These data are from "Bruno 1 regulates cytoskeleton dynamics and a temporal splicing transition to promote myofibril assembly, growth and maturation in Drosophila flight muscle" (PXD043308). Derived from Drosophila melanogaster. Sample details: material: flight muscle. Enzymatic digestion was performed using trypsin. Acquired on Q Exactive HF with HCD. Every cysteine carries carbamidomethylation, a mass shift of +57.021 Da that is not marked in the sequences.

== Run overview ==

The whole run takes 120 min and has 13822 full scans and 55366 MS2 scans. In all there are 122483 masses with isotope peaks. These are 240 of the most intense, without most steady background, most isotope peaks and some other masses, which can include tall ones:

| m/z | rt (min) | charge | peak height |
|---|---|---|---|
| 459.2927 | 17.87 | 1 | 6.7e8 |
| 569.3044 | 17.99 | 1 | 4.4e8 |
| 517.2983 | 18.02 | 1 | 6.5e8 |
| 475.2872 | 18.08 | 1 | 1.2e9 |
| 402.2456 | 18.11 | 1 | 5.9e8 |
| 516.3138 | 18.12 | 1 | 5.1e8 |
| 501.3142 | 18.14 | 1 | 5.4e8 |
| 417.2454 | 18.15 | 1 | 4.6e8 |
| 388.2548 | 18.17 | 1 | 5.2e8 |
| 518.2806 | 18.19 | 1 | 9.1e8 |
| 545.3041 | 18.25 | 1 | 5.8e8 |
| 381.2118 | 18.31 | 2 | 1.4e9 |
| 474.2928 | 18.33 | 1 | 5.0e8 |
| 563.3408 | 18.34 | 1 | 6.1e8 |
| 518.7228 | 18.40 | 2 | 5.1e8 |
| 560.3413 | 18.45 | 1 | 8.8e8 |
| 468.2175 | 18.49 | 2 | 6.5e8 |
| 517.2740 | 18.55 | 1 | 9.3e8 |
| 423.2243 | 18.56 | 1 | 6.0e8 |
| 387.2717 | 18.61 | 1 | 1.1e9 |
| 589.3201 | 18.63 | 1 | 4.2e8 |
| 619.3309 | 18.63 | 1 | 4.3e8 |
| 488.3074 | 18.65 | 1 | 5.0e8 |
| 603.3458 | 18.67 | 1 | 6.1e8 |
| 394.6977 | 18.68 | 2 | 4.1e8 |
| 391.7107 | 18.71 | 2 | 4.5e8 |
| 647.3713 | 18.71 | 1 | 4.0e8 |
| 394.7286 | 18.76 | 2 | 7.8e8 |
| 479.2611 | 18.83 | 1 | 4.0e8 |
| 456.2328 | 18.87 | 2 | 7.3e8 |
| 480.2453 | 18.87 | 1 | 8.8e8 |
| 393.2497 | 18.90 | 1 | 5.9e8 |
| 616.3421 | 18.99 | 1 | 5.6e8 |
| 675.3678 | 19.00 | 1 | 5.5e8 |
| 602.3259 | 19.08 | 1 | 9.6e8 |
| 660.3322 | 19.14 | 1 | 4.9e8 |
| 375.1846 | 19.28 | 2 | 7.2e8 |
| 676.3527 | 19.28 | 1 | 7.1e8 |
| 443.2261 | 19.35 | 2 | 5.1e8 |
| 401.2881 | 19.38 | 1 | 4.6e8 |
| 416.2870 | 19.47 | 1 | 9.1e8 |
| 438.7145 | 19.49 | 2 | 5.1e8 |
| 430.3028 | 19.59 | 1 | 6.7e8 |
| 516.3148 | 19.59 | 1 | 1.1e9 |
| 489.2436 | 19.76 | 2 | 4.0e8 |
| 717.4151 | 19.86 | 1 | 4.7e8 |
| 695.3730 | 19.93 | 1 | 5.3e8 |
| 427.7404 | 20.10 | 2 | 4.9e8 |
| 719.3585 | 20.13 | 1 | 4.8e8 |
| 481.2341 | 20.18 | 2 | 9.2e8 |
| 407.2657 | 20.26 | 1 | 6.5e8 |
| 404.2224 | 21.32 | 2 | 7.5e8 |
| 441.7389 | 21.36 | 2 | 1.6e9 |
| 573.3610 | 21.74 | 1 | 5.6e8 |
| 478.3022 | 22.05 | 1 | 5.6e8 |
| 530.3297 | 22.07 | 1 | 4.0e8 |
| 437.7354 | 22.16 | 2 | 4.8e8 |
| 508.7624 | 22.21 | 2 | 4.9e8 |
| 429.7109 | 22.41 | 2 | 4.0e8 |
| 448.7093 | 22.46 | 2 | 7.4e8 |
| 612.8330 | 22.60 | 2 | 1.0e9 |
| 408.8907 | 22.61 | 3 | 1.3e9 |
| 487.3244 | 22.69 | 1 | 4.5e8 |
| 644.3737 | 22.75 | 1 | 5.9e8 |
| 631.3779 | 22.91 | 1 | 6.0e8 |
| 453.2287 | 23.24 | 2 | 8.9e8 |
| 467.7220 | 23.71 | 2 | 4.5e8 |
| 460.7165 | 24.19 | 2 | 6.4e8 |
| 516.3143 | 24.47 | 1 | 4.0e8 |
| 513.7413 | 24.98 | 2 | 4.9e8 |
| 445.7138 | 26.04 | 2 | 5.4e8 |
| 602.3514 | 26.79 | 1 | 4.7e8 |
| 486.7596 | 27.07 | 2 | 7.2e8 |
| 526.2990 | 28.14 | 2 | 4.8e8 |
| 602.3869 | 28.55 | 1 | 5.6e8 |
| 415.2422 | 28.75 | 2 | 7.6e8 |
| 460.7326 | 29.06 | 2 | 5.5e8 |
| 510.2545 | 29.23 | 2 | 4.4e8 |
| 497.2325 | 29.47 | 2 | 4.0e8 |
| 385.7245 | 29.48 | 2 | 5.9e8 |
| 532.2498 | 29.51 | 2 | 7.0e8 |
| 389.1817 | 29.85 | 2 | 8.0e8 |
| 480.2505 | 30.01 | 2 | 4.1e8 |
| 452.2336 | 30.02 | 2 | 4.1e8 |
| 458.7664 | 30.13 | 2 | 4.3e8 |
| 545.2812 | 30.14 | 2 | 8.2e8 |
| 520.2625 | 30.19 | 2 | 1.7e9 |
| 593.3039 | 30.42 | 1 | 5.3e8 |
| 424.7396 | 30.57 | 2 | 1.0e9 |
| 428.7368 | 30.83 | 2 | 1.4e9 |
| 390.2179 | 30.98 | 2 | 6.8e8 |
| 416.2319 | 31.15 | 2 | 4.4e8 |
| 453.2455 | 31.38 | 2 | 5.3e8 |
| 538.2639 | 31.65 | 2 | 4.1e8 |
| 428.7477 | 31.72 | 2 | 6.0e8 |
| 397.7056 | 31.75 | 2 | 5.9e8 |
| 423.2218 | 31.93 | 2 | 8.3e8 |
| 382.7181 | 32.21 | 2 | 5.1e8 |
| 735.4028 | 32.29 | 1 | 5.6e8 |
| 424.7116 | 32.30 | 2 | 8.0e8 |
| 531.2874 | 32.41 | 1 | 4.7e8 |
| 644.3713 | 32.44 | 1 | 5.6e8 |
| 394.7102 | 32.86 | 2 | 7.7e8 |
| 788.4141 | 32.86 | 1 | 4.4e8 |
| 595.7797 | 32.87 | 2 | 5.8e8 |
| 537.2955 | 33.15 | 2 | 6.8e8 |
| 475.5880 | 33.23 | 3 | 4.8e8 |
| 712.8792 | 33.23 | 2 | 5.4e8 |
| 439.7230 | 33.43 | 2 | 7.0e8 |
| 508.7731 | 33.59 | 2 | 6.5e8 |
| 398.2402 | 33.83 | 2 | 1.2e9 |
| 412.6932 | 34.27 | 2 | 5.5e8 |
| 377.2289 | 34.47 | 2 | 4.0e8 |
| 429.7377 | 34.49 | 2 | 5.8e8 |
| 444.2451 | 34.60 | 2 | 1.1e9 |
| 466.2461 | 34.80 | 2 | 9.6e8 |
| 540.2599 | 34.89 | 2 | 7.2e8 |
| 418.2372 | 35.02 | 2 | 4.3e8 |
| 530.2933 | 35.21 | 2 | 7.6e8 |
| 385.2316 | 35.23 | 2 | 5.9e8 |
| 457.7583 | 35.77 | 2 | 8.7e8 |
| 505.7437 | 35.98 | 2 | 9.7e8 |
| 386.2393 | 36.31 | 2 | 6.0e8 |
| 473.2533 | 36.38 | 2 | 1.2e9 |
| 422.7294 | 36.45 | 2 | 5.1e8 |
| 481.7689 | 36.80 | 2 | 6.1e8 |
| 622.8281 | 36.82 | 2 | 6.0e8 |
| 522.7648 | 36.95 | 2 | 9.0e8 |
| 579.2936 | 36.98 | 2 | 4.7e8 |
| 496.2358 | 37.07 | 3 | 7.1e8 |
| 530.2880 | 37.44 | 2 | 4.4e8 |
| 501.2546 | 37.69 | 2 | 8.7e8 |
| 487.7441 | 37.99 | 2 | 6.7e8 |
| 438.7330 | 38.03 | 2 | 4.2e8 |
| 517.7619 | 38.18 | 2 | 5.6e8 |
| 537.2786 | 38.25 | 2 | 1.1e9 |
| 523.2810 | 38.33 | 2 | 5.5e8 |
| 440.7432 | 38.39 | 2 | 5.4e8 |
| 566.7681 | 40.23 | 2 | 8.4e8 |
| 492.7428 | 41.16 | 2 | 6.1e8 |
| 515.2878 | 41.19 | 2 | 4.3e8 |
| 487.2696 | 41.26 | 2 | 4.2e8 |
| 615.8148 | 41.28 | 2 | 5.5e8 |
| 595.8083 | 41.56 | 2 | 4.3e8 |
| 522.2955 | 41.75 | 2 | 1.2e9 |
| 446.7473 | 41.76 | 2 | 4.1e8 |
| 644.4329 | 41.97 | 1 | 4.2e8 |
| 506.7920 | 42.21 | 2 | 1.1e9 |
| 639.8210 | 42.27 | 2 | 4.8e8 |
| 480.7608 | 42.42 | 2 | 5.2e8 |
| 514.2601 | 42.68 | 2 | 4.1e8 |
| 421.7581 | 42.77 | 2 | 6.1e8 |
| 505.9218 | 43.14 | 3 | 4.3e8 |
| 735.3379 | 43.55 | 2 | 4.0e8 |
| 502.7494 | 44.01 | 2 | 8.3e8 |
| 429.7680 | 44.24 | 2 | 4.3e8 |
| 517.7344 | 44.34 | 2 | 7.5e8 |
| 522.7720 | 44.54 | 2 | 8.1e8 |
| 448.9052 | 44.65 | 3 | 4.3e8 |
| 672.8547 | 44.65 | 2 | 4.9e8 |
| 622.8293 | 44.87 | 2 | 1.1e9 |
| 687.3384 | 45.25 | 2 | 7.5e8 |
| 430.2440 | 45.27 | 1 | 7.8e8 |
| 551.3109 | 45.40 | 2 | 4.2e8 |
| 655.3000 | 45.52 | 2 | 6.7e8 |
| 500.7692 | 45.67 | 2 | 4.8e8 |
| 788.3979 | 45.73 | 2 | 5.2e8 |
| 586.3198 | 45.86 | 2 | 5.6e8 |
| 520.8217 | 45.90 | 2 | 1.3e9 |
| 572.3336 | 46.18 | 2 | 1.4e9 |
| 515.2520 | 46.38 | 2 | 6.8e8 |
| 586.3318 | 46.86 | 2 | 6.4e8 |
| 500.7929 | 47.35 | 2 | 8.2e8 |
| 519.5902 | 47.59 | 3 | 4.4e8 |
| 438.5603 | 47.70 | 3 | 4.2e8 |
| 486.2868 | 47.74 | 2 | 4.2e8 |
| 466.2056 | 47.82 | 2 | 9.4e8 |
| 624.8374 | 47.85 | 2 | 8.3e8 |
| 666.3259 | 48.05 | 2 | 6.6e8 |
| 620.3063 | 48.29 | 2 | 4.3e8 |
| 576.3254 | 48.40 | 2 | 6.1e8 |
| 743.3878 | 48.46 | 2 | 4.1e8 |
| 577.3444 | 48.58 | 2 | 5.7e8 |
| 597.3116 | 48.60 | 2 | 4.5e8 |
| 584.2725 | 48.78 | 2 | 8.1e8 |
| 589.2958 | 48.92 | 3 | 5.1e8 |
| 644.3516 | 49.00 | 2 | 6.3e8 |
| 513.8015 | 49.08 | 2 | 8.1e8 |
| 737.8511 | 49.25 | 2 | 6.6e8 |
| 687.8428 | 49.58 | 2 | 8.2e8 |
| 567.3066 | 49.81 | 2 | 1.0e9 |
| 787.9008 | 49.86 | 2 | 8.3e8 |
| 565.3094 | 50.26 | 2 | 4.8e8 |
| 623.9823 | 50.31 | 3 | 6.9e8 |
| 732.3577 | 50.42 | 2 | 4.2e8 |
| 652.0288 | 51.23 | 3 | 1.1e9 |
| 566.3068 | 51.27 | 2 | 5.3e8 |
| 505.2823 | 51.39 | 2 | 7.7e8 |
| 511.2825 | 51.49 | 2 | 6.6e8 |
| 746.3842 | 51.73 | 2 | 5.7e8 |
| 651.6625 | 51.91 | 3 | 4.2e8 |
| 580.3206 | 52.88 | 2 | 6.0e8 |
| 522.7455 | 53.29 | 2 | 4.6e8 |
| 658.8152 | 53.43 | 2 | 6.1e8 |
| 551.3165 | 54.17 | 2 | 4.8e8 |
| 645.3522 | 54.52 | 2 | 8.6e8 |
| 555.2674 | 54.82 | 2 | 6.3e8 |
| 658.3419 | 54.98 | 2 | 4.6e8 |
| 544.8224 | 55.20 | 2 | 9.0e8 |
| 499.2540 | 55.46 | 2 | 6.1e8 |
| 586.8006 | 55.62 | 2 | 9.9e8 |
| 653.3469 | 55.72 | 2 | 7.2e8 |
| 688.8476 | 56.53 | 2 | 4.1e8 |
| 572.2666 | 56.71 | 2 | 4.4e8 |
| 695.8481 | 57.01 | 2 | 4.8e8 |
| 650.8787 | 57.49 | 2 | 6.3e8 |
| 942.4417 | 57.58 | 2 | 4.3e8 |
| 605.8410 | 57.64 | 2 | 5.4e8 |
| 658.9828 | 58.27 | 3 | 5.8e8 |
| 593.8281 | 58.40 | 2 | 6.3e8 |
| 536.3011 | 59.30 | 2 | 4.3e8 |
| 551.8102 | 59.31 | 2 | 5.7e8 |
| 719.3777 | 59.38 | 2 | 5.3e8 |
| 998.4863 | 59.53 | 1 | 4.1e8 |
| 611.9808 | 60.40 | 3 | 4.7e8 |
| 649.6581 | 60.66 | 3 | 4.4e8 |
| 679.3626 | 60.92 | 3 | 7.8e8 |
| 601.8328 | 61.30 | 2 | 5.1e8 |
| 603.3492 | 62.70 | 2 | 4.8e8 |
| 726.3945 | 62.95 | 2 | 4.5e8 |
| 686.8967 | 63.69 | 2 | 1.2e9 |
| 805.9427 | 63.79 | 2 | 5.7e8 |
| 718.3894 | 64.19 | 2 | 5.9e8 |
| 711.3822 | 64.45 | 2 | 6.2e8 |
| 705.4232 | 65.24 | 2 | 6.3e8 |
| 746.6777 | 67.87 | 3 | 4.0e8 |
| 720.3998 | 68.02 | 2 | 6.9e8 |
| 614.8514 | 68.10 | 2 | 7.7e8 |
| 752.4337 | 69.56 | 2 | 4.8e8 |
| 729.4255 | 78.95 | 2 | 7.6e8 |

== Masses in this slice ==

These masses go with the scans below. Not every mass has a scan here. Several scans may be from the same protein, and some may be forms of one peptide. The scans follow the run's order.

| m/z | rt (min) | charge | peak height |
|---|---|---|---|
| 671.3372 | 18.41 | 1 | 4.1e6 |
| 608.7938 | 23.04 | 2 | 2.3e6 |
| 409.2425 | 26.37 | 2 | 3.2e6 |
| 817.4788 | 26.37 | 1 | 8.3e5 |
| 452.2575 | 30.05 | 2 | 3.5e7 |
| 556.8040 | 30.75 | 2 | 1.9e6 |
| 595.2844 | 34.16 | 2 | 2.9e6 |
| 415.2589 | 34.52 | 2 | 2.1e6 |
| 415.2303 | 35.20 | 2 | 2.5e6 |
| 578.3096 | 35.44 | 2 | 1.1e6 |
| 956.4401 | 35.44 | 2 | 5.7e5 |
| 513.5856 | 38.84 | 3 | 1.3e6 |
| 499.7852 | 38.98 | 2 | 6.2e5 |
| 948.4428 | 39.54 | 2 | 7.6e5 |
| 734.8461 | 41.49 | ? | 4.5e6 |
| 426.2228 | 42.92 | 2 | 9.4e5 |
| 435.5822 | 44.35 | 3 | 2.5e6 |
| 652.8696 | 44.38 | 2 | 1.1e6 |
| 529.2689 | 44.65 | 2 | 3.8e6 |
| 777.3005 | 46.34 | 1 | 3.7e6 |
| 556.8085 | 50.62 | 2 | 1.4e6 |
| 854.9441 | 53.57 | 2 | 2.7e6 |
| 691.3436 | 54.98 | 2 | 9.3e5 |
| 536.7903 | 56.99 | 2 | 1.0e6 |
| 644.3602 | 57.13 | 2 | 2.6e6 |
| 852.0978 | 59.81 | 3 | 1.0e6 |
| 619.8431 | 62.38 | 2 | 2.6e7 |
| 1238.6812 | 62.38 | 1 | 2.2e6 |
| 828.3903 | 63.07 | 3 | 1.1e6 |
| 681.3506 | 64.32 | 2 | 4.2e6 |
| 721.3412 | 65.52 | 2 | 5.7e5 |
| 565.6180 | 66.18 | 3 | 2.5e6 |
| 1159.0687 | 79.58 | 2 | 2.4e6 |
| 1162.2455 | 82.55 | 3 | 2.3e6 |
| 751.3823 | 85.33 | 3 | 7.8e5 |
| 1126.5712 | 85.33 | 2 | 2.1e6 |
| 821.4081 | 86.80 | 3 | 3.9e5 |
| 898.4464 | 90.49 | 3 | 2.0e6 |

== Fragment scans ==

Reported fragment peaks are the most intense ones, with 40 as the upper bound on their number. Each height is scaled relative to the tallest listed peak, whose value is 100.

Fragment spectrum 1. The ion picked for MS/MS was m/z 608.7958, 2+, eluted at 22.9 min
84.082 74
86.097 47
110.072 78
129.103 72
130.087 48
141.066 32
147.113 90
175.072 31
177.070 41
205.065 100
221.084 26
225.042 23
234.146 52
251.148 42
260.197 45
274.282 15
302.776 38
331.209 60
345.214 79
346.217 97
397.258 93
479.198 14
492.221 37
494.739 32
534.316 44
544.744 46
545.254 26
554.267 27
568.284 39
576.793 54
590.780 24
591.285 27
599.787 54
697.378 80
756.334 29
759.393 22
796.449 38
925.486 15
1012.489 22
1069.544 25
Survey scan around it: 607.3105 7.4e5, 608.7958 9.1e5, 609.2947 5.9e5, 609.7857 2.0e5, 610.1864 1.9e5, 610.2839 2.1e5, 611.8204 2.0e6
Matches:
1. M(ox)GSEVYHHLK, secure
Fragment matches: b2 (205.065) | y3 (397.258) | y1 (147.113) | y5 (697.378) | imm(H) (110.072) | imm(K-NH3) (84.082) | y1-H2O (129.103) | precursor-H2O++ (599.787) | precursor-CH4SO++ (576.793) | y1-NH3 (130.087) | imm(L/I) (86.097) | y2 (260.197) | y4 (534.316) | int HL (251.148) | a2 (177.070) | y6 (796.449) | b2-CH4SO (141.066) | b7-CH4SO (756.334) | y9 (1069.544) | y7 (925.486) | b8++ (479.198)

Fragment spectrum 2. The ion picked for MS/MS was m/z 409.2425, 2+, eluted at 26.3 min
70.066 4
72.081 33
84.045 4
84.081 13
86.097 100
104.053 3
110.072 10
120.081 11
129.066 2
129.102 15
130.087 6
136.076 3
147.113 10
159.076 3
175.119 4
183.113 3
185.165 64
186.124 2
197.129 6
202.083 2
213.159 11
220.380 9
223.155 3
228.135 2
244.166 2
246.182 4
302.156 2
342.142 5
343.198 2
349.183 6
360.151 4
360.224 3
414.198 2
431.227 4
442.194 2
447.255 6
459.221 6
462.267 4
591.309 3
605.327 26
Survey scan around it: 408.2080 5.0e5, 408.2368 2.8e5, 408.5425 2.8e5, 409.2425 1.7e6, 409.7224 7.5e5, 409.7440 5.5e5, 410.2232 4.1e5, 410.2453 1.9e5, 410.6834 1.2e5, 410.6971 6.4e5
Matches:
1. LVSASNVK, secure
Fragment matches: imm(L/I) (86.097) | a2 (185.165) | imm(V) (72.081) | y6 (605.327) | y1-H2O (129.102) | imm(K-NH3) (84.081) | b2 (213.159) | y1 (147.113) | y1-NH3 (130.087) | y4 (447.255) | int SASN (360.151) | y2 (246.182) | y3 (360.224) | int SA (159.076) | int SN (202.083) | y3-NH3 (343.198)

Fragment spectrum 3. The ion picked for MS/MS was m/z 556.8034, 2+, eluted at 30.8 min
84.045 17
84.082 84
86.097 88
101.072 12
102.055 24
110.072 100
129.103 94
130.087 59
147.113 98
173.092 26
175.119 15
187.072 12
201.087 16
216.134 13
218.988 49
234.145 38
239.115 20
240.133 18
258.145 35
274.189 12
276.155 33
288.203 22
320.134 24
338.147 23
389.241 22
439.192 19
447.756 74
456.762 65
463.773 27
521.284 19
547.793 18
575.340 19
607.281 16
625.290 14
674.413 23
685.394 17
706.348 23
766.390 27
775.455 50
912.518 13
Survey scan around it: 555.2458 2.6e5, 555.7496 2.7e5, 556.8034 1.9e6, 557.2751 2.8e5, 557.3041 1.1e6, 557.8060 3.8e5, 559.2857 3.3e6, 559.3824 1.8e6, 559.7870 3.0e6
Matches:
1. AEHTVSVLEK, secure
Fragment matches: imm(H) (110.072) | y1 (147.113) | y1-H2O (129.103) | imm(L/I) (86.097) | imm(K-NH3) (84.082) | y8-H2O++ (447.756) | y8++ (456.762) | y1-NH3 (130.087) | y7 (775.455) | y2-H2O (258.145) | y2 (276.155) | a2 (173.092) | imm(E) (102.055) | b3-H2O (320.134) | y6 (674.413) | b7-H2O (706.348) | b3 (338.147) | y3 (389.241) | int HT (239.115) | y5 (575.340) | b4 (439.192) | y9++ (521.284) | precursor-H2O++ (547.793) | imm(E-H2O) (84.045) | b6-H2O (607.281) | b2 (201.087) | b6 (625.290) | y8 (912.518)

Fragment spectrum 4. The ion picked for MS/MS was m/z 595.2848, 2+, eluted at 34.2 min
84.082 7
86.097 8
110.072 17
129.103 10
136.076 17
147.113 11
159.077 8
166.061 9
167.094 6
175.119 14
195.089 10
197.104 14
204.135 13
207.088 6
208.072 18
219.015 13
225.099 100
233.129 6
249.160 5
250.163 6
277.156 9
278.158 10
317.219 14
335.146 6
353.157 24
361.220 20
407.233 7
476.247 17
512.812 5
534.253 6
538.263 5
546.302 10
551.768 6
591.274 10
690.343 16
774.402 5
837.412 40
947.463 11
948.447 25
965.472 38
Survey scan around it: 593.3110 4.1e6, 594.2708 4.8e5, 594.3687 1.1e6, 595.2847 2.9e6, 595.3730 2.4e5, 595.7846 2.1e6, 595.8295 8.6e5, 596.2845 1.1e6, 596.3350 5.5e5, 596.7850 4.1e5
Matches:
1. SHQFVDDVSR, secure
Fragment matches: b2 (225.099) | y7 (837.412) | y8 (965.472) | y8-NH3 (948.447) | b3 (353.157) | y3 (361.220) | imm(H) (110.072) | y4 (476.247) | y6 (690.343) | y1 (175.119) | a2 (197.104) | y8-H2O (947.463) | y5 (591.274) | b2-H2O (207.088) | b3-H2O (335.146) | y9++ (551.768)

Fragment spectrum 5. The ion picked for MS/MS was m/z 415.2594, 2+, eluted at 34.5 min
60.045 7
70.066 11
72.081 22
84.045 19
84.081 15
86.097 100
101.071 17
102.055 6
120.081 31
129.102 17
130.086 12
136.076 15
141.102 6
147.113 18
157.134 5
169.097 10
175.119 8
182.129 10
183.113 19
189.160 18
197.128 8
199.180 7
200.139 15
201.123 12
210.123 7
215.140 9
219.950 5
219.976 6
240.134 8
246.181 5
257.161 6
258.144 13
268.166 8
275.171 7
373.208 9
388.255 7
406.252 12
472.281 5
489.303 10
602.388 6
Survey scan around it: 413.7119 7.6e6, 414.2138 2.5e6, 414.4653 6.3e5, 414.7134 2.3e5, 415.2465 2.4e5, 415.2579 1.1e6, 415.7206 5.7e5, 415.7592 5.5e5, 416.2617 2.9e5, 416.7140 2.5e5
Matches:
1. QVLTIQK, secure
Fragment matches: imm(L/I) (86.097) | imm(V) (72.081) | imm(Q-NH3) (84.045) | y1 (147.113) | y1-H2O (129.102) | a1 (101.071) | a2 (200.139) | imm(K-NH3) (84.081) | y2-NH3 (258.144) | y1-NH3 (130.086) | precursor-H2O++ (406.252) | y4 (489.303) | int LT (215.140) | int LT-H2O (197.128) | y3 (388.255) | b2-H2O (210.123) | y2 (275.171) | y2-H2O (257.161) | y5 (602.388) | y4-NH3 (472.281)

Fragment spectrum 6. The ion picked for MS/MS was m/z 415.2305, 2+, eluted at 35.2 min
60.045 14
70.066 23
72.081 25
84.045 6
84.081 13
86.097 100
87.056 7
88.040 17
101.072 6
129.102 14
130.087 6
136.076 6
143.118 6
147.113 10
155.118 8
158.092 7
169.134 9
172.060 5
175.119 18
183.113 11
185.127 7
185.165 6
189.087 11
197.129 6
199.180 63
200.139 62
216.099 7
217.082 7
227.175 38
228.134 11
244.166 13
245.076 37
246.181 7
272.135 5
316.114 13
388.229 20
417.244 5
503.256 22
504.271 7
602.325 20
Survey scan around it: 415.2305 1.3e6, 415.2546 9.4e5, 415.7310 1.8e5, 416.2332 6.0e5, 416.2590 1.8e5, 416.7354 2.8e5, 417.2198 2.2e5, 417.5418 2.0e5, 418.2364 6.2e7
Matches:
1. NLVDVNR, secure
Fragment matches: imm(L/I) (86.097) | a2 (200.139) | imm(V) (72.081) | y4 (503.256) | y3 (388.229) | y5 (602.325) | y1 (175.119) | imm(D) (88.040) | b2 (228.134) | y1-NH3 (158.092) | a1 (87.056) | y2-NH3 (272.135)

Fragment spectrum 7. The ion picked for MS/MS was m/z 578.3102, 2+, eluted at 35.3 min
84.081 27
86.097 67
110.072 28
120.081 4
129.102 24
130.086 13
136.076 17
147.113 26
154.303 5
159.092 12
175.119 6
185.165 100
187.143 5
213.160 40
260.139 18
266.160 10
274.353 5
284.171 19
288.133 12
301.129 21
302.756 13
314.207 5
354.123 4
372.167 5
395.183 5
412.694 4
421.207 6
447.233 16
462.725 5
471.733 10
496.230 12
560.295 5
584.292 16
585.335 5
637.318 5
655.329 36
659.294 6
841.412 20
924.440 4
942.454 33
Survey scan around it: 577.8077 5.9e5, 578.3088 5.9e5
Matches:
1. VLTWAHYHK isolated at M+1, secure
Fragment matches: a2 (185.165) | imm(L/I) (86.097) | b2 (213.160) | y5 (655.329) | y7 (942.454) | imm(H) (110.072) | imm(K-NH3) (84.081) | y1 (147.113) | y1-H2O (129.102) | int HY (301.129) | y6 (841.412) | y2 (284.171) | int TW-CO (260.139) | imm(Y) (136.076) | y4 (584.292) | y3 (447.233) | y1-NH3 (130.086) | int TW (288.133) | imm(W) (159.092) | int TWAH (496.230) | y2-H2O (266.160) | y7++ (471.733) | y6++ (421.207) | b3 (314.207) | y7-H2O++ (462.725) | int AHY (372.167) | int WAH (395.183) | y7-H2O (924.440) | y6-NH3++ (412.694)

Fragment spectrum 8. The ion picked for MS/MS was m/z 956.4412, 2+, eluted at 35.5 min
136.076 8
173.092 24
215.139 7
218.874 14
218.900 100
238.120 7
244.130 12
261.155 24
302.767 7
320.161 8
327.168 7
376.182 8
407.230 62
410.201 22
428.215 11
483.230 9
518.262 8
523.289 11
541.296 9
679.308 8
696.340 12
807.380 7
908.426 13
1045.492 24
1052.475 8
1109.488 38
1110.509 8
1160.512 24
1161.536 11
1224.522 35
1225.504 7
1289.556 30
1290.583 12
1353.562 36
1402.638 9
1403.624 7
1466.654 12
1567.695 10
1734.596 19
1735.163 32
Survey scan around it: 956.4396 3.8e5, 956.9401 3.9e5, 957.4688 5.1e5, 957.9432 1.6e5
Matches:
1. TAATTLEDGGSTQTM(ox)QQR, secure
Fragment matches: y10 (1109.488) | y12 (1353.562) | y11 (1224.522) | b2 (173.092) | y10-CH4SO (1045.492) | y7 (908.426) | y13 (1466.654) | b3 (244.130) | b5-H2O (428.215) | y14 (1567.695) | b6-H2O (541.296) | y9 (1052.475) | y5 (679.308) | b4-H2O (327.168) | y6 (807.380)

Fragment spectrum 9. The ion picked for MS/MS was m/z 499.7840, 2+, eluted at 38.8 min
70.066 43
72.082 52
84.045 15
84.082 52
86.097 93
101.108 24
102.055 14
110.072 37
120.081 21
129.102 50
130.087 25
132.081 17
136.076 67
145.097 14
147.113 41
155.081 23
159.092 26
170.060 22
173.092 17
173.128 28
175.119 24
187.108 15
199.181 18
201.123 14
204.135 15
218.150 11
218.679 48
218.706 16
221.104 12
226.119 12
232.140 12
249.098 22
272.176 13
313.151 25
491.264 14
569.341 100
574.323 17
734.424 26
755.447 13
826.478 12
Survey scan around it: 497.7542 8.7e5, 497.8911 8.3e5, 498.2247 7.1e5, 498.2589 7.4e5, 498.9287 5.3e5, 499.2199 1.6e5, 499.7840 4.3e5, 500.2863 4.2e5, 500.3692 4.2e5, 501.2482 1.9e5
Matches:
1. ATASVPSPIR, favoured
Fragment matches: y5 (569.341) | imm(L/I) (86.097) | imm(V) (72.082) | imm(P) (70.066) | b4-H2O (313.151) | y1 (175.119) | b2-H2O (155.081) | b2 (173.092) | a2 (145.097) | y7 (755.447) | y8 (826.478) | b3-H2O (226.119)

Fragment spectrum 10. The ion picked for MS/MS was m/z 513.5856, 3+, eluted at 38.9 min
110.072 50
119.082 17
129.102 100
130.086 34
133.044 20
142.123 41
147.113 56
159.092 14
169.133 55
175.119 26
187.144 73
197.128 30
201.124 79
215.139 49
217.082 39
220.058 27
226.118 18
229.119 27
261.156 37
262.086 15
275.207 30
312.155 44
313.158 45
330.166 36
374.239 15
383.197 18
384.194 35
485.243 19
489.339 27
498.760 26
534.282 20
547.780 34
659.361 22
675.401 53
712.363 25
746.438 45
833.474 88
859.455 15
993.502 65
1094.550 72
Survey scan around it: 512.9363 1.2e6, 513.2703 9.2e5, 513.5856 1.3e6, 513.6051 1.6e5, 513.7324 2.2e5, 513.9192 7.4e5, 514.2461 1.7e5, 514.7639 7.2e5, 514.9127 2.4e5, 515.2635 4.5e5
Matches:
1. TDDIISWDADFLK, uncertain
2. LDNEAFQLM(ox)ADKK, outside chance
The fragments do not clearly separate these candidates.
Fragment matches, assuming the first: y1-H2O (129.102) | y9 (1094.550) | y1 (147.113) | b2 (217.082) | y9++ (547.780) | y1-NH3 (130.086) | imm(W) (159.092)

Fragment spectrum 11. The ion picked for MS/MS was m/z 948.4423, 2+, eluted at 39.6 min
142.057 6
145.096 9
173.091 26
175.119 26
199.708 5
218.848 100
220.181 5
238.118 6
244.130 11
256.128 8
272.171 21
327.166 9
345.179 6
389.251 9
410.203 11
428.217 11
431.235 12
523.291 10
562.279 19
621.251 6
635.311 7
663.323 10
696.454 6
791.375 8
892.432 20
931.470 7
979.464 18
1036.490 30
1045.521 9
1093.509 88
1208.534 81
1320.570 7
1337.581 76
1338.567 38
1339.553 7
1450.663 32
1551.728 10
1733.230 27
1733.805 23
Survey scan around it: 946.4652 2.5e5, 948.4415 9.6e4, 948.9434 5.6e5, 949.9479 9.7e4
Compared with scan 8, the neutral mass is about 16.00 Da lighter. Shared peaks include scan 8's b2 and b3. Shifted by that mass: that scan's y5 to 663.323, y6 to 791.375, y7 to 892.432, y9 to 1036.490, y10 to 1093.509.
Matches:
1. TAATTLEDGGSTQTMQQR, secure
Fragment matches: y10 (1093.509) | y11 (1208.534) | y12 (1337.581) | y13 (1450.663) | y9 (1036.490) | b2 (173.091) | y1 (175.119) | y7 (892.432) | y4 (562.279) | y8 (979.464) | y3 (431.235) | b3 (244.130) | b5-H2O (428.217) | y14 (1551.728) | y5 (663.323) | a2 (145.096) | b4-H2O (327.166) | y6 (791.375) | y12-NH3 (1320.570) | b4 (345.179)

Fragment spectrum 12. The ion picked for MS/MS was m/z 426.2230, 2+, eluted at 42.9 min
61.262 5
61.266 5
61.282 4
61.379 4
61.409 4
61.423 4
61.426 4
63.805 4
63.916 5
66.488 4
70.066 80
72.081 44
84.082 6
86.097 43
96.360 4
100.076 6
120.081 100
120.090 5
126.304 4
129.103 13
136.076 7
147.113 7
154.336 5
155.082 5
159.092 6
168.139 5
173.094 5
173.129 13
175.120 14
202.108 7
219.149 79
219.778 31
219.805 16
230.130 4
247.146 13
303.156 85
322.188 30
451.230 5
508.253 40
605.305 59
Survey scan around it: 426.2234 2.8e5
Matches:
1. FVPGEFR, secure
Fragment matches: imm(F) (120.081) | y5++ (303.156) | imm(P) (70.066) | a2 (219.149) | y5 (605.305) | imm(V) (72.081) | y4 (508.253) | y2 (322.188) | y1 (175.120) | b2 (247.146) | int PG (155.082) | y3 (451.230)

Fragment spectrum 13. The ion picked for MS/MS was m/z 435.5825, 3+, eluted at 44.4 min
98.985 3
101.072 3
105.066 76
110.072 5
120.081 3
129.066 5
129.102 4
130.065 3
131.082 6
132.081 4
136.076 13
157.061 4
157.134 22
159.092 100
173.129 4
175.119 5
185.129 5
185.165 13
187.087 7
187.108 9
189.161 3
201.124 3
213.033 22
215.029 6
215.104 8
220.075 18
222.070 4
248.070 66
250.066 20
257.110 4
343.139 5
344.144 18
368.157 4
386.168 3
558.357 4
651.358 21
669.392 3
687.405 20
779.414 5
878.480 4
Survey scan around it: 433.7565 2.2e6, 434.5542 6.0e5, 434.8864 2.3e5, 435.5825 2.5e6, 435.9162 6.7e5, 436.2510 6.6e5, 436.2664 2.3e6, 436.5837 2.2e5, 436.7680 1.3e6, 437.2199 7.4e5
Matches:
1. VIDVVQPHLER, probable
Fragment matches: y5 (651.358) | a2 (185.165) | imm(H) (110.072) | y6 (779.414) | y1 (175.119) | y7 (878.480) | imm(Q) (101.072)

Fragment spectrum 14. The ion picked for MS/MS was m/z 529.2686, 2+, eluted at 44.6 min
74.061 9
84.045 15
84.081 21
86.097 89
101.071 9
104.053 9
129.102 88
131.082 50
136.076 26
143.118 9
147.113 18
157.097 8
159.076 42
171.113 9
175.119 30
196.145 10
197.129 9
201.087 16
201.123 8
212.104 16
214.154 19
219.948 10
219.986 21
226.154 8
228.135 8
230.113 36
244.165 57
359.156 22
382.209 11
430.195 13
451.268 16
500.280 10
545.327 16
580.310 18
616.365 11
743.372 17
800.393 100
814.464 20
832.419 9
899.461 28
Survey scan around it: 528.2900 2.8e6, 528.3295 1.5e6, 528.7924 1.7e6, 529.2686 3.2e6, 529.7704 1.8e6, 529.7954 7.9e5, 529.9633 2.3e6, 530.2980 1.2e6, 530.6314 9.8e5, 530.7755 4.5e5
Matches:
1. SAVGYEYLR, secure
Fragment matches: y6 (800.393) | imm(L/I) (86.097) | int VG-CO (129.102) | a2 (131.082) | b2 (159.076) | y1 (175.119) | y7 (899.461) | imm(Y) (136.076) | y4 (580.310) | y5 (743.372) | y3 (451.268) | imm(E-H2O) (84.045) | int AV-CO (143.118) | int AV (171.113) | int AVG (228.135) | int VG (157.097)

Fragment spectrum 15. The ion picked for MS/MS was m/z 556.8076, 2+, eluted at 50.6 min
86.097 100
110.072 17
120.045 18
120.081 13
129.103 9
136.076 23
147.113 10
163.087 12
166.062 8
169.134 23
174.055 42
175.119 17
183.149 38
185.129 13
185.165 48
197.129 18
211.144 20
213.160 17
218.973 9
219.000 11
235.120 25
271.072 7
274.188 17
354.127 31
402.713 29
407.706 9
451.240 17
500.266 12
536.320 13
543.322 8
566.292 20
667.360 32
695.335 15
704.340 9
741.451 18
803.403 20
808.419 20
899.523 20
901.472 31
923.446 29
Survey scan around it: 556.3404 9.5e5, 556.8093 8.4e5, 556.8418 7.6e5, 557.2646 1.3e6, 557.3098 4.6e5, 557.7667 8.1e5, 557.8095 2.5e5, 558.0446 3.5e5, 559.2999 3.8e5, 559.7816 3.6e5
Matches:
1. LPVVNAAWDK, secure
Fragment matches: imm(L/I) (86.097) | a2 (183.149) | y7 (803.403) | b2 (211.144) | y9++ (500.266) | y1 (147.113) | y6 (704.340) | y1-H2O (129.103)

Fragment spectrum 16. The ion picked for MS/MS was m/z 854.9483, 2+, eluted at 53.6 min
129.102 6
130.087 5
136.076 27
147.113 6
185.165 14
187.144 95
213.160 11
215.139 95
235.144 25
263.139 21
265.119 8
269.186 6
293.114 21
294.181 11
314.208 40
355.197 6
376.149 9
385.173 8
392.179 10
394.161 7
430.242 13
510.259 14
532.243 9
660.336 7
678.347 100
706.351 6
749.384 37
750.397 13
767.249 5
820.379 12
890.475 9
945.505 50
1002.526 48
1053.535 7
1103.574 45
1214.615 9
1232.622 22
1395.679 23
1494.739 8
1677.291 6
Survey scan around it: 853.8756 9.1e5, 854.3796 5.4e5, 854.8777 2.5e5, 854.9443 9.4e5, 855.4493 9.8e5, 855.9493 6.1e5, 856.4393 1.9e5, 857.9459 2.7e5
Matches:
1. TIVYETGPVAPASEFK, secure
Fragment matches: y6 (678.347) | a2 (187.144) | b2 (215.139) | y9 (945.505) | y10 (1002.526) | y11 (1103.574) | b3 (314.208) | y7 (749.384) | imm(Y) (136.076) | int VY-CO (235.144) | y13 (1395.679) | y12 (1232.622) | int YE (293.114) | int VY (263.139) | int IV-CO (185.165) | y4 (510.259) | int IV (213.160) | y2 (294.181) | int VYE (392.179) | y12-H2O (1214.615) | int YET-H2O (376.149) | int PASEF (532.243) | int ETGP (385.173) | int YE-CO (265.119) | y14 (1494.739) | y6-H2O (660.336) | int YET (394.161) | int TGPV (355.197) | y1 (147.113) | y1-H2O (129.102) | y1-NH3 (130.087)

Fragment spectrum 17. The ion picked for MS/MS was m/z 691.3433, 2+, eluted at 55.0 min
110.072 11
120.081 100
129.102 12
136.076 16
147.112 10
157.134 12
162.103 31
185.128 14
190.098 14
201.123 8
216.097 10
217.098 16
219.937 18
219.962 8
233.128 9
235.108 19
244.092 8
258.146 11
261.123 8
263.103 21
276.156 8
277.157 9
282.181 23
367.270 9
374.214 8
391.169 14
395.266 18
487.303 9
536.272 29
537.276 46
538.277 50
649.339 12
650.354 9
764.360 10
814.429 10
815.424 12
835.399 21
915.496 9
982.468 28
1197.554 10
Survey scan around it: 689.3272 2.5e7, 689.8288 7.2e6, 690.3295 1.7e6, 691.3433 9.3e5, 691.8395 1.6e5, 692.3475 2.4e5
Matches:
1. LASQFADEMLTR, probable
Fragment matches: imm(F) (120.081) | y8 (982.468) | y7 (835.399) | b2 (185.128) | y5 (649.339) | a2 (157.134) | y6 (764.360) | y10 (1197.554)

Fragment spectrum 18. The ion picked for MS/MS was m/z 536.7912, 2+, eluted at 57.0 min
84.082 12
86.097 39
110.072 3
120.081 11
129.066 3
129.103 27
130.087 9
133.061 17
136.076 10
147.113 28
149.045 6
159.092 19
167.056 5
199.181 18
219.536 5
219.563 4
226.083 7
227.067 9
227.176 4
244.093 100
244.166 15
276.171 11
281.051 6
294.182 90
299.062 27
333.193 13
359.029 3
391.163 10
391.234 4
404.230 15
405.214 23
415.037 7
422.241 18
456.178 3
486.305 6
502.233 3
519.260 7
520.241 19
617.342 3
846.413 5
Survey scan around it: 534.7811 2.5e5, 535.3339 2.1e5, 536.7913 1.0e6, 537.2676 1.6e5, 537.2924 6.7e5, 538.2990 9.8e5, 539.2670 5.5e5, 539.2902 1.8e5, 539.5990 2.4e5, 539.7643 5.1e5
Matches:
1. LLEYYFPK, secure
Fragment matches: imm(L/I) (86.097) | y1 (147.113) | y1-H2O (129.103) | a2 (199.181) | y2 (244.166) | imm(K-NH3) (84.082) | imm(F) (120.081) | imm(Y) (136.076) | y1-NH3 (130.087) | b2 (227.176) | y3 (391.234) | int EYY (456.178)

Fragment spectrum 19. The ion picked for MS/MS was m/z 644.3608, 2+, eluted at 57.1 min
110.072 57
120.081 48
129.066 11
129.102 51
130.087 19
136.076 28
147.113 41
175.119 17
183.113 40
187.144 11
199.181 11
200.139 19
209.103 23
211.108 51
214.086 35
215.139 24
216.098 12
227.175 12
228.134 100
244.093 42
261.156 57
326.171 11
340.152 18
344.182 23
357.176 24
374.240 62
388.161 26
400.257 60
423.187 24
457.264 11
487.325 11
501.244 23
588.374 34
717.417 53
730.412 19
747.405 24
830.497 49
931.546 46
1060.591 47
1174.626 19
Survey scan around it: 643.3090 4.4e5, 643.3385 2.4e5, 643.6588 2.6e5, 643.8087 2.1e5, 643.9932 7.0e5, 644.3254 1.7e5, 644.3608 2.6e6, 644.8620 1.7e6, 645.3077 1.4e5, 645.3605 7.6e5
Matches:
1. LNETLETILNK, secure
Fragment matches: b2 (228.134) | y3 (374.240) | y2 (261.156) | y6 (717.417) | b2-NH3 (211.108) | y1-H2O (129.102) | y7 (830.497) | y9 (1060.591) | y8 (931.546) | int NE (244.093) | y1 (147.113) | y5 (588.374) | int TL (215.139) | b3 (357.176) | int ETL (344.182) | a2 (200.139) | y1-NH3 (130.087) | y10 (1174.626) | b3-NH3 (340.152) | int IL (227.175) | int NE-CO (216.098) | y4 (487.325) | int LETI (457.264) | int IL-CO (199.181) | int ETL-H2O (326.171) | int TL-CO (187.144)
Likely interfering peptide: SYHIFYQIM(ox)SGSVPGVK, charge 3, m/z 643.66; its peaks: b3 (388.161) | y4 (400.257) | b4 (501.244) | y8 (730.412)

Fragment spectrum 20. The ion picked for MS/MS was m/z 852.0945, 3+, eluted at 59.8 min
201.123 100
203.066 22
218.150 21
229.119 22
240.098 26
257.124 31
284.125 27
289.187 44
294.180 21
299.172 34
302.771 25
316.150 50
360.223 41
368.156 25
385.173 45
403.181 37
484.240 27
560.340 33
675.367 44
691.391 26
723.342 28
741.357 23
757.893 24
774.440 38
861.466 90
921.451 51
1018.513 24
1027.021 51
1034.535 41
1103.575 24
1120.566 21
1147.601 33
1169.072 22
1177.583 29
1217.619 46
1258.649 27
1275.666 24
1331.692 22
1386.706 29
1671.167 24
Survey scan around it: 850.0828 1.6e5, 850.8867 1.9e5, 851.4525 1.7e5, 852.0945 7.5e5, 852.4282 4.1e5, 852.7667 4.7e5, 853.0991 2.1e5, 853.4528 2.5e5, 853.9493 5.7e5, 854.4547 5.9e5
Matches:
1. SLDSVSQQLHEINNQSVDSLAAAK, secure
Fragment matches: b2 (201.123) | y9 (861.466) | y19++ (1027.021) | b3 (316.150) | y12 (1217.619) | b4-H2O (385.173) | y7 (675.367) | y3 (289.187) | y4 (360.223) | y8 (774.440) | b4 (403.181) | y6 (560.340) | int QQ (257.124) | y22++ (1177.583) | b5-H2O (484.240) | y19-NH3++ (1018.513) | y11 (1103.575) | int LD (229.119) | b22++ (1169.072) | int DS (203.066) | y2 (218.150)

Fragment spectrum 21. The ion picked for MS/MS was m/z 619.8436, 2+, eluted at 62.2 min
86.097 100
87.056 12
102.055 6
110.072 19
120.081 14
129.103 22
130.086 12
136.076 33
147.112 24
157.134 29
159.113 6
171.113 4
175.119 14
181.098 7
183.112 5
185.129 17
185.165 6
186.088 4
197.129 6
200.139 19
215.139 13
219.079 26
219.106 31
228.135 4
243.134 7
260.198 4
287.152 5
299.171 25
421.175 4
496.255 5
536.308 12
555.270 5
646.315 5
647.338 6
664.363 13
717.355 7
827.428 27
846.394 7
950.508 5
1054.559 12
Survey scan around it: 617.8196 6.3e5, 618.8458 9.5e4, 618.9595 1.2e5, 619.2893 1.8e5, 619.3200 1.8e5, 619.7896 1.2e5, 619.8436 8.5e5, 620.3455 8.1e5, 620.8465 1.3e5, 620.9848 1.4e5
Matches:
1. LANLYQEFIK, secure
Fragment matches: imm(L/I) (86.097) | imm(Y) (136.076) | a2 (157.134) | y6 (827.428) | b3 (299.171) | y1 (147.112) | y1-H2O (129.103) | int NL-CO (200.139) | b2 (185.129) | imm(F) (120.081) | y5 (664.363) | imm(N) (87.056) | y1-NH3 (130.086) | y8 (1054.559) | y4 (536.308) | y5-NH3 (647.338) | imm(E) (102.055) | int NL (228.135) | int YQE (421.175) | y2 (260.198) | int AN (186.088)

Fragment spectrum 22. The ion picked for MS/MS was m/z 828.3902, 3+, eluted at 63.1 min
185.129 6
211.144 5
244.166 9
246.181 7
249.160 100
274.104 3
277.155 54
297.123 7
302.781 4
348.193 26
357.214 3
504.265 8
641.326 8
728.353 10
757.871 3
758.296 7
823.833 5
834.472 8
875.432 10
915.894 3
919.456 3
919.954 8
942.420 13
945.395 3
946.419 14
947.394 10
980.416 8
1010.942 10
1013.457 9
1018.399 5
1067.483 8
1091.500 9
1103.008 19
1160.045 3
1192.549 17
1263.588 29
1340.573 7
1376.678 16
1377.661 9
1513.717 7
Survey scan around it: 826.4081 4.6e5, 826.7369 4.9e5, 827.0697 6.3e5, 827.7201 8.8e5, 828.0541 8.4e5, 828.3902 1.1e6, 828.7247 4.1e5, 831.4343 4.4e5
Matches:
1. YLALESMCHLATSEFSHEEVK isolated at M+2, secure
Fragment matches: a2 (249.160) | b2 (277.155) | y11 (1263.588) | b3 (348.193) | y19++ (1103.008) | y10 (1192.549) | y12 (1376.678) | y16++ (946.419) | y17++ (1010.942) | y7 (875.432) | y6 (728.353) | y9 (1091.500) | y18++ (1067.483) | y4 (504.265) | y5 (641.326) | y2 (246.181) | y13 (1513.717) | int LA (185.129) | y3-H2O (357.214)

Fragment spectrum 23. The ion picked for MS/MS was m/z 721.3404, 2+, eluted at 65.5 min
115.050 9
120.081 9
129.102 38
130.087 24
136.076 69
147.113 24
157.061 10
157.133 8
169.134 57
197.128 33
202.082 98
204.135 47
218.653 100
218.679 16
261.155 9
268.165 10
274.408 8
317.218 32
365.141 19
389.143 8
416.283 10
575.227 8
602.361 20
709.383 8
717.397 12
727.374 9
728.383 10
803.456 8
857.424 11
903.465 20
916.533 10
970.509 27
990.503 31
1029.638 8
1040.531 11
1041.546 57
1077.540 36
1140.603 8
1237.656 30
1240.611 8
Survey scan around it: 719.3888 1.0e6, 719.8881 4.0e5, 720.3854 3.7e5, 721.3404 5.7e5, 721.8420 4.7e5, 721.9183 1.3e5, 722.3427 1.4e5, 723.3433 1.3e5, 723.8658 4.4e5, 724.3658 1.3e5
Matches:
1. SNYSSWDWVIGK, secure
Fragment matches: b2 (202.082) | imm(Y) (136.076) | y2 (204.135) | y1-H2O (129.102) | y9 (1077.540) | y3 (317.218) | y8 (990.503) | y1-NH3 (130.087) | y1 (147.113) | y7 (903.465) | y5 (602.361) | b3 (365.141) | y6 (717.397) | y4 (416.283) | int SWDW (575.227) | y10 (1240.611) | int SWD (389.143)

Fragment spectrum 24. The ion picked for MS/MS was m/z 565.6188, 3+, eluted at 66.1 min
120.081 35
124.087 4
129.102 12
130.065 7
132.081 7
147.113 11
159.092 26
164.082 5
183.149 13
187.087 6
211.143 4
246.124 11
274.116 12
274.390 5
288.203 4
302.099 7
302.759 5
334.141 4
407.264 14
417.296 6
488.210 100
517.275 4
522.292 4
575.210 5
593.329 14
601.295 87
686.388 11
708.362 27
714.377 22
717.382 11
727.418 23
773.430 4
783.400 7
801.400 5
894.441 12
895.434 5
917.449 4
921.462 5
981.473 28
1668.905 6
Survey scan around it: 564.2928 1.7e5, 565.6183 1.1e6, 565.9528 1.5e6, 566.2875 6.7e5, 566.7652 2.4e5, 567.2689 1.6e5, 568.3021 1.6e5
Matches:
1. RTDDIISWDADFLK, secure
Fragment matches: b4 (488.210) | b5 (601.295) | imm(F) (120.081) | y8 (981.473) | y6 (708.362) | imm(W) (159.092) | b6 (714.377) | y3 (407.264) | y5 (593.329) | y1-H2O (129.102) | y7 (894.441) | y1 (147.113) | int DAD (302.099) | b7-H2O (783.400) | b7 (801.400) | int ADF (334.141) | y4 (522.292)

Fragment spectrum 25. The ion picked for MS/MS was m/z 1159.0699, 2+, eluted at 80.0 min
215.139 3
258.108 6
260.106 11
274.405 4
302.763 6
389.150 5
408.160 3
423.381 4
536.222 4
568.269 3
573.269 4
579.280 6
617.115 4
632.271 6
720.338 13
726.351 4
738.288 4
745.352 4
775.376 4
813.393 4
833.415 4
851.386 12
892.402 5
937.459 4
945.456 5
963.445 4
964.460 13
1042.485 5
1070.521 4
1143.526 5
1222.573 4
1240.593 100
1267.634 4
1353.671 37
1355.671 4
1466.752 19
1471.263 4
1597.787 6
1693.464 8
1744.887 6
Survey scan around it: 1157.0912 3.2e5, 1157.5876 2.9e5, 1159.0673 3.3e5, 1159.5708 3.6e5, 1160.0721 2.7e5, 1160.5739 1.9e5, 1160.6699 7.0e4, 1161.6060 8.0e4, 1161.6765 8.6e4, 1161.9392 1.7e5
Matches:
1. LAMQEFMILPTGATSFTEAMK, secure
Fragment matches: y12 (1240.593) | y13 (1353.671) | y14 (1466.752) | b6 (720.338) | b8 (964.460) | b7 (851.386) | int MQ (260.106) | y16 (1744.887) | y5 (579.280) | y15 (1597.787) | int QE (258.108) | y10 (1042.485) | y11 (1143.526) | int MQE (389.150) | y7 (813.393) | b5 (573.269) | y12-H2O (1222.573) | y17++ (937.459) | y6 (726.351) | int EFM (408.160)

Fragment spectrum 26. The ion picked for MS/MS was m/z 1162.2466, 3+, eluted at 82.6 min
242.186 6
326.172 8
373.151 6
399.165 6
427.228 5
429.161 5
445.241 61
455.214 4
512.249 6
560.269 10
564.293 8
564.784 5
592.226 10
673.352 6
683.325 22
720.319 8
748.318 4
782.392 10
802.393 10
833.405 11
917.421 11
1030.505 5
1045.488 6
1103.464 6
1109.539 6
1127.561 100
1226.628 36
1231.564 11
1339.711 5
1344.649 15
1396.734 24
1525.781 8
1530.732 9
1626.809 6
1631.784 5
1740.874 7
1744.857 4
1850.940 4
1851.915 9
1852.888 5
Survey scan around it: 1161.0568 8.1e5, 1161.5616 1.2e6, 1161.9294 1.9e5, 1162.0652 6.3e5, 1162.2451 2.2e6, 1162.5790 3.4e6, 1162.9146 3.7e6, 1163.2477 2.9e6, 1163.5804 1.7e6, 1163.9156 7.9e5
Matches:
1. IKPDSEYPDWLWTLNTEGIVPLDELDPNSK, secure
Fragment matches: y10 (1127.561) | y4 (445.241) | y11 (1226.628) | y13 (1396.734) | int PLDELD (683.325) | b11 (1344.649) | b7 (833.405) | y8 (917.421) | b10 (1231.564) | y5 (560.269) | int PDSEY (592.226) | y7 (802.393) | b12 (1530.732) | int PLD (326.172) | y14 (1525.781) | y16 (1740.874) | b9 (1045.488) | int PDWL (512.249) | int PDW (399.165) | y10-H2O (1109.539) | b2 (242.186) | y15 (1626.809) | y6 (673.352) | int PDSE (429.161) | y12 (1339.711) | b13 (1631.784) | y9 (1030.505) | y4-H2O (427.228) | int PLDE (455.214) | b14 (1744.857)

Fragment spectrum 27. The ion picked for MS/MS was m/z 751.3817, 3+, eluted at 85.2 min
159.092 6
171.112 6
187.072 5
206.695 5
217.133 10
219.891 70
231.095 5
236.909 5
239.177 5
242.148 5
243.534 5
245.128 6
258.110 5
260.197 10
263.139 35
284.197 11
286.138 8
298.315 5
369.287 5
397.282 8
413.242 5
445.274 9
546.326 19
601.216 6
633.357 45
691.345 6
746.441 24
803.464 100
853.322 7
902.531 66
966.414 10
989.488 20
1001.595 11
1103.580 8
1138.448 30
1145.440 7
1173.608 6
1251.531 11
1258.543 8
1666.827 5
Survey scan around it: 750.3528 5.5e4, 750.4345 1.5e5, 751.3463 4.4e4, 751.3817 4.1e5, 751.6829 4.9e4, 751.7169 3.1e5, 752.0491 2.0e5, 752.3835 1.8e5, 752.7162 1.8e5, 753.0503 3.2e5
Matches:
1. SGETEDSFIGDLVVGLSTGQIK, secure
Fragment matches: y8 (803.464) | y9 (902.531) | y6 (633.357) | b11 (1138.448) | y7 (746.441) | y5 (546.326) | b12 (1251.531) | y10 (1001.595) | y2 (260.197) | b9 (966.414) | y4 (445.274) | int IGD (286.138) | b8 (853.322) | int IG (171.112) | b6-H2O (601.216) | int GE (187.072) | int QI (242.148)

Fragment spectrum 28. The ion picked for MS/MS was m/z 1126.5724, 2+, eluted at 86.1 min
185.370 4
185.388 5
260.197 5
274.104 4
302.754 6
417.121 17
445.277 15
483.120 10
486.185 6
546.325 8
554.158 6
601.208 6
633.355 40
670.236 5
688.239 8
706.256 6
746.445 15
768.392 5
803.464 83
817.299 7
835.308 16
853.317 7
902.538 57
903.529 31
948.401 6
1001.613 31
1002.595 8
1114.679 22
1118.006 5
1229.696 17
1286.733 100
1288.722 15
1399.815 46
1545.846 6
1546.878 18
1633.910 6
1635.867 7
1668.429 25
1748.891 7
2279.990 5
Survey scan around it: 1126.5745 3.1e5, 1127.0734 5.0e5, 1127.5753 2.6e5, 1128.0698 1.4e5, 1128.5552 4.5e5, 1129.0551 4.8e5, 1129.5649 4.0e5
Same neutral mass as scan 27, in a different charge state. Recurring here: scan 27's y2, y4, y5, y6, y7, y8, y9 and y10.
Matches:
1. SGETEDSFIGDLVVGLSTGQIK, secure
Fragment matches: y13 (1286.733) | y8 (803.464) | y9 (902.538) | y14 (1399.815) | y6 (633.355) | y10 (1001.613) | y11 (1114.679) | y15 (1546.878) | y12 (1229.696) | b8-H2O (835.308) | y7 (746.445) | y4 (445.277) | y5 (546.325) | b7-H2O (688.239) | b8 (853.317) | b6-H2O (601.208) | b7 (706.256) | y16 (1633.910) | b9-H2O (948.401) | b5-H2O (486.185) | y2 (260.197) | b3 (274.104)

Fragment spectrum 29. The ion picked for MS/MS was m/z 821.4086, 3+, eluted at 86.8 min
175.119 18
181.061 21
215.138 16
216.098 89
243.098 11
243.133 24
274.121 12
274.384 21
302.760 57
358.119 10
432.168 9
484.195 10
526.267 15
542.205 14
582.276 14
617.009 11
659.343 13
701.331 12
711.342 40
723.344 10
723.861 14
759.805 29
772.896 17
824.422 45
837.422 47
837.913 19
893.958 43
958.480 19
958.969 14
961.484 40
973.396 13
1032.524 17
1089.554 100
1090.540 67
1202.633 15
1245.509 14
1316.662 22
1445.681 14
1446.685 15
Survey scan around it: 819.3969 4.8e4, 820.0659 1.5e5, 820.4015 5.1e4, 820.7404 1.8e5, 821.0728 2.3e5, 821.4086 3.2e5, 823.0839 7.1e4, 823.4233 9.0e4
Matches: no confident match

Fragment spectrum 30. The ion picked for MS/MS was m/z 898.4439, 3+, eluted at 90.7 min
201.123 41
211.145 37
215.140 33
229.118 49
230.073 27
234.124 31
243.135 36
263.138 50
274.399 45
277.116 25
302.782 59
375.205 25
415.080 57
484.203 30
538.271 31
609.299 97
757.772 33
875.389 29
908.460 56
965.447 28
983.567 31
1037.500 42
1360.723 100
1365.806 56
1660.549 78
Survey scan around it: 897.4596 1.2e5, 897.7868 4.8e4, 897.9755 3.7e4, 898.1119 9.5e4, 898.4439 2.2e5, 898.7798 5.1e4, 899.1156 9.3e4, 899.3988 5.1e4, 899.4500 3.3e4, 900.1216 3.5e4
Matches:
1. ESGVEMELIESQPLLEWLANNYK isolated at M+1, probable
Fragment matches: y11 (1360.723) | y5 (609.299) | y7 (908.460) | y8 (1037.500) | y4 (538.271) | b5-H2O (484.203) | b8 (875.389)

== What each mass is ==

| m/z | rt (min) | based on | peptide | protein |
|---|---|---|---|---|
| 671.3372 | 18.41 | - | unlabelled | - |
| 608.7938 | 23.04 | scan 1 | M(ox)GSEVYHHLK | Eno |
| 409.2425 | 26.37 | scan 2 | LVSASNVK | Lipt1 |
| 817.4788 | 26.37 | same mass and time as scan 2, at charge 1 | LVSASNVK | Lipt1 |
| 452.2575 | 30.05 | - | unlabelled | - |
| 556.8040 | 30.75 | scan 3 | AEHTVSVLEK | a variant or close relative of sls |
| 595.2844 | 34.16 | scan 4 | SHQFVDDVSR | zormin |
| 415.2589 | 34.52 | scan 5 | QVLTIQK | sls (or a close relative) |
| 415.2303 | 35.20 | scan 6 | NLVDVNR | Lipt1 |
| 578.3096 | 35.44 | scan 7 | VLTWAHYHK isolated at M+1 | SkpA |
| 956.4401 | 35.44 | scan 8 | TAATTLEDGGSTQTM(ox)QQR | Lipt1 |
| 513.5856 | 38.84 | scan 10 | TDDIISWDADFLK (only a guess) | SkpA, if the peptide is right |
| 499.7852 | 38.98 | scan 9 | ATASVPSPIR (uncertain) | Lipt1, if the peptide is right |
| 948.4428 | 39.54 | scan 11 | TAATTLEDGGSTQTMQQR | Lipt1 |
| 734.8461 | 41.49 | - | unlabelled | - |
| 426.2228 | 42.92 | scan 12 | FVPGEFR | zormin |
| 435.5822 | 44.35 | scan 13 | VIDVVQPHLER | Lsd-2 |
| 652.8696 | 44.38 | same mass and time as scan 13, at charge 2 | VIDVVQPHLER | Lsd-2 |
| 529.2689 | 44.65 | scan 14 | SAVGYEYLR | Lipt1 |
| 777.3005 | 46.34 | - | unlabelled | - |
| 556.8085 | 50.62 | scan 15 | LPVVNAAWDK | Lsd-2 |
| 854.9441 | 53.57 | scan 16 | TIVYETGPVAPASEFK | sls (or a close relative) |
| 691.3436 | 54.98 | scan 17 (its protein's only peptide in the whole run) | LASQFADEMLTR | Gcat (rests on one peptide) |
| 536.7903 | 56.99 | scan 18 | LLEYYFPK | Lsd-2 |
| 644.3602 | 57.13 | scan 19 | LNETLETILNK | AP-2alpha |
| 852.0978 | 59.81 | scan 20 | SLDSVSQQLHEINNQSVDSLAAAK | zormin |
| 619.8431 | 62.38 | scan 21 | LANLYQEFIK | Eno |
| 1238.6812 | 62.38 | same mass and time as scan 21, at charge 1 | LANLYQEFIK | Eno |
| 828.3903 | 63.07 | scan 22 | YLALESMCHLATSEFSHEEVK isolated at M+2 | AP-2alpha |
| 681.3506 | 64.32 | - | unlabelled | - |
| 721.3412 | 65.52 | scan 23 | SNYSSWDWVIGK | Lipt1 |
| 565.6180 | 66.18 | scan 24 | RTDDIISWDADFLK | SkpA |
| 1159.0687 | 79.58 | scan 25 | LAMQEFMILPTGATSFTEAMK | Eno |
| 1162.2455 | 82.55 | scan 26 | IKPDSEYPDWLWTLNTEGIVPLDELDPNSK | mRpL54 |
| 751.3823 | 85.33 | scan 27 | SGETEDSFIGDLVVGLSTGQIK | Eno |
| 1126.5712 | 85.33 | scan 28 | SGETEDSFIGDLVVGLSTGQIK | Eno |
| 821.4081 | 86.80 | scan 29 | unlabelled | - |
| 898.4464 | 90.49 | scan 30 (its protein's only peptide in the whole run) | ESGVEMELIESQPLLEWLANNYK isolated at M+1 | eRF1 (rests on one peptide) |

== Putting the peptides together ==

- Scans 1, 21, 25, 27 and 28: 4 peptides of Enolase (Eno, P15007). These scans cover residues 230-260, 344-353 and 441-462 of its 500 residues.
- Scans 2, 6, 8, 11, 14 and 23: 5 peptides of LD05679p (Lipt1, Q8SX78). These scans cover residues 239-245, 254-280, 300-311 and 382-389 of its 396 residues. Scan 9 may belong here too.
- Scans 3, 5 and 16: 3 peptides of Isoform B of Titin (sls, Q9I7U4-3) or of its close relatives.
- Scans 4, 12 and 20: 3 peptides of Zormin, isoform J (zormin, M9PBJ1). These scans cover residues 980-1003, 3199-3205 and 3351-3360 of its 3664 residues.
- Scans 7 and 24: 2 peptides of GEO01111p1 (SkpA, O77430). These scans cover residues 57-65 and 80-93 of its 162 residues. Scan 10 may belong here too.
- Scans 13, 15 and 18: 3 peptides of Lipid storage droplets surface-binding protein 2 (Lsd-2, Q9VXY7). These scans cover residues 46-55, 135-145 and 194-201 of its 352 residues.
- Scans 19 and 22: 2 peptides of AP-2 complex subunit alpha (AP-2alpha, P91926). These scans cover residues 280-290 and 347-367 of its 940 residues.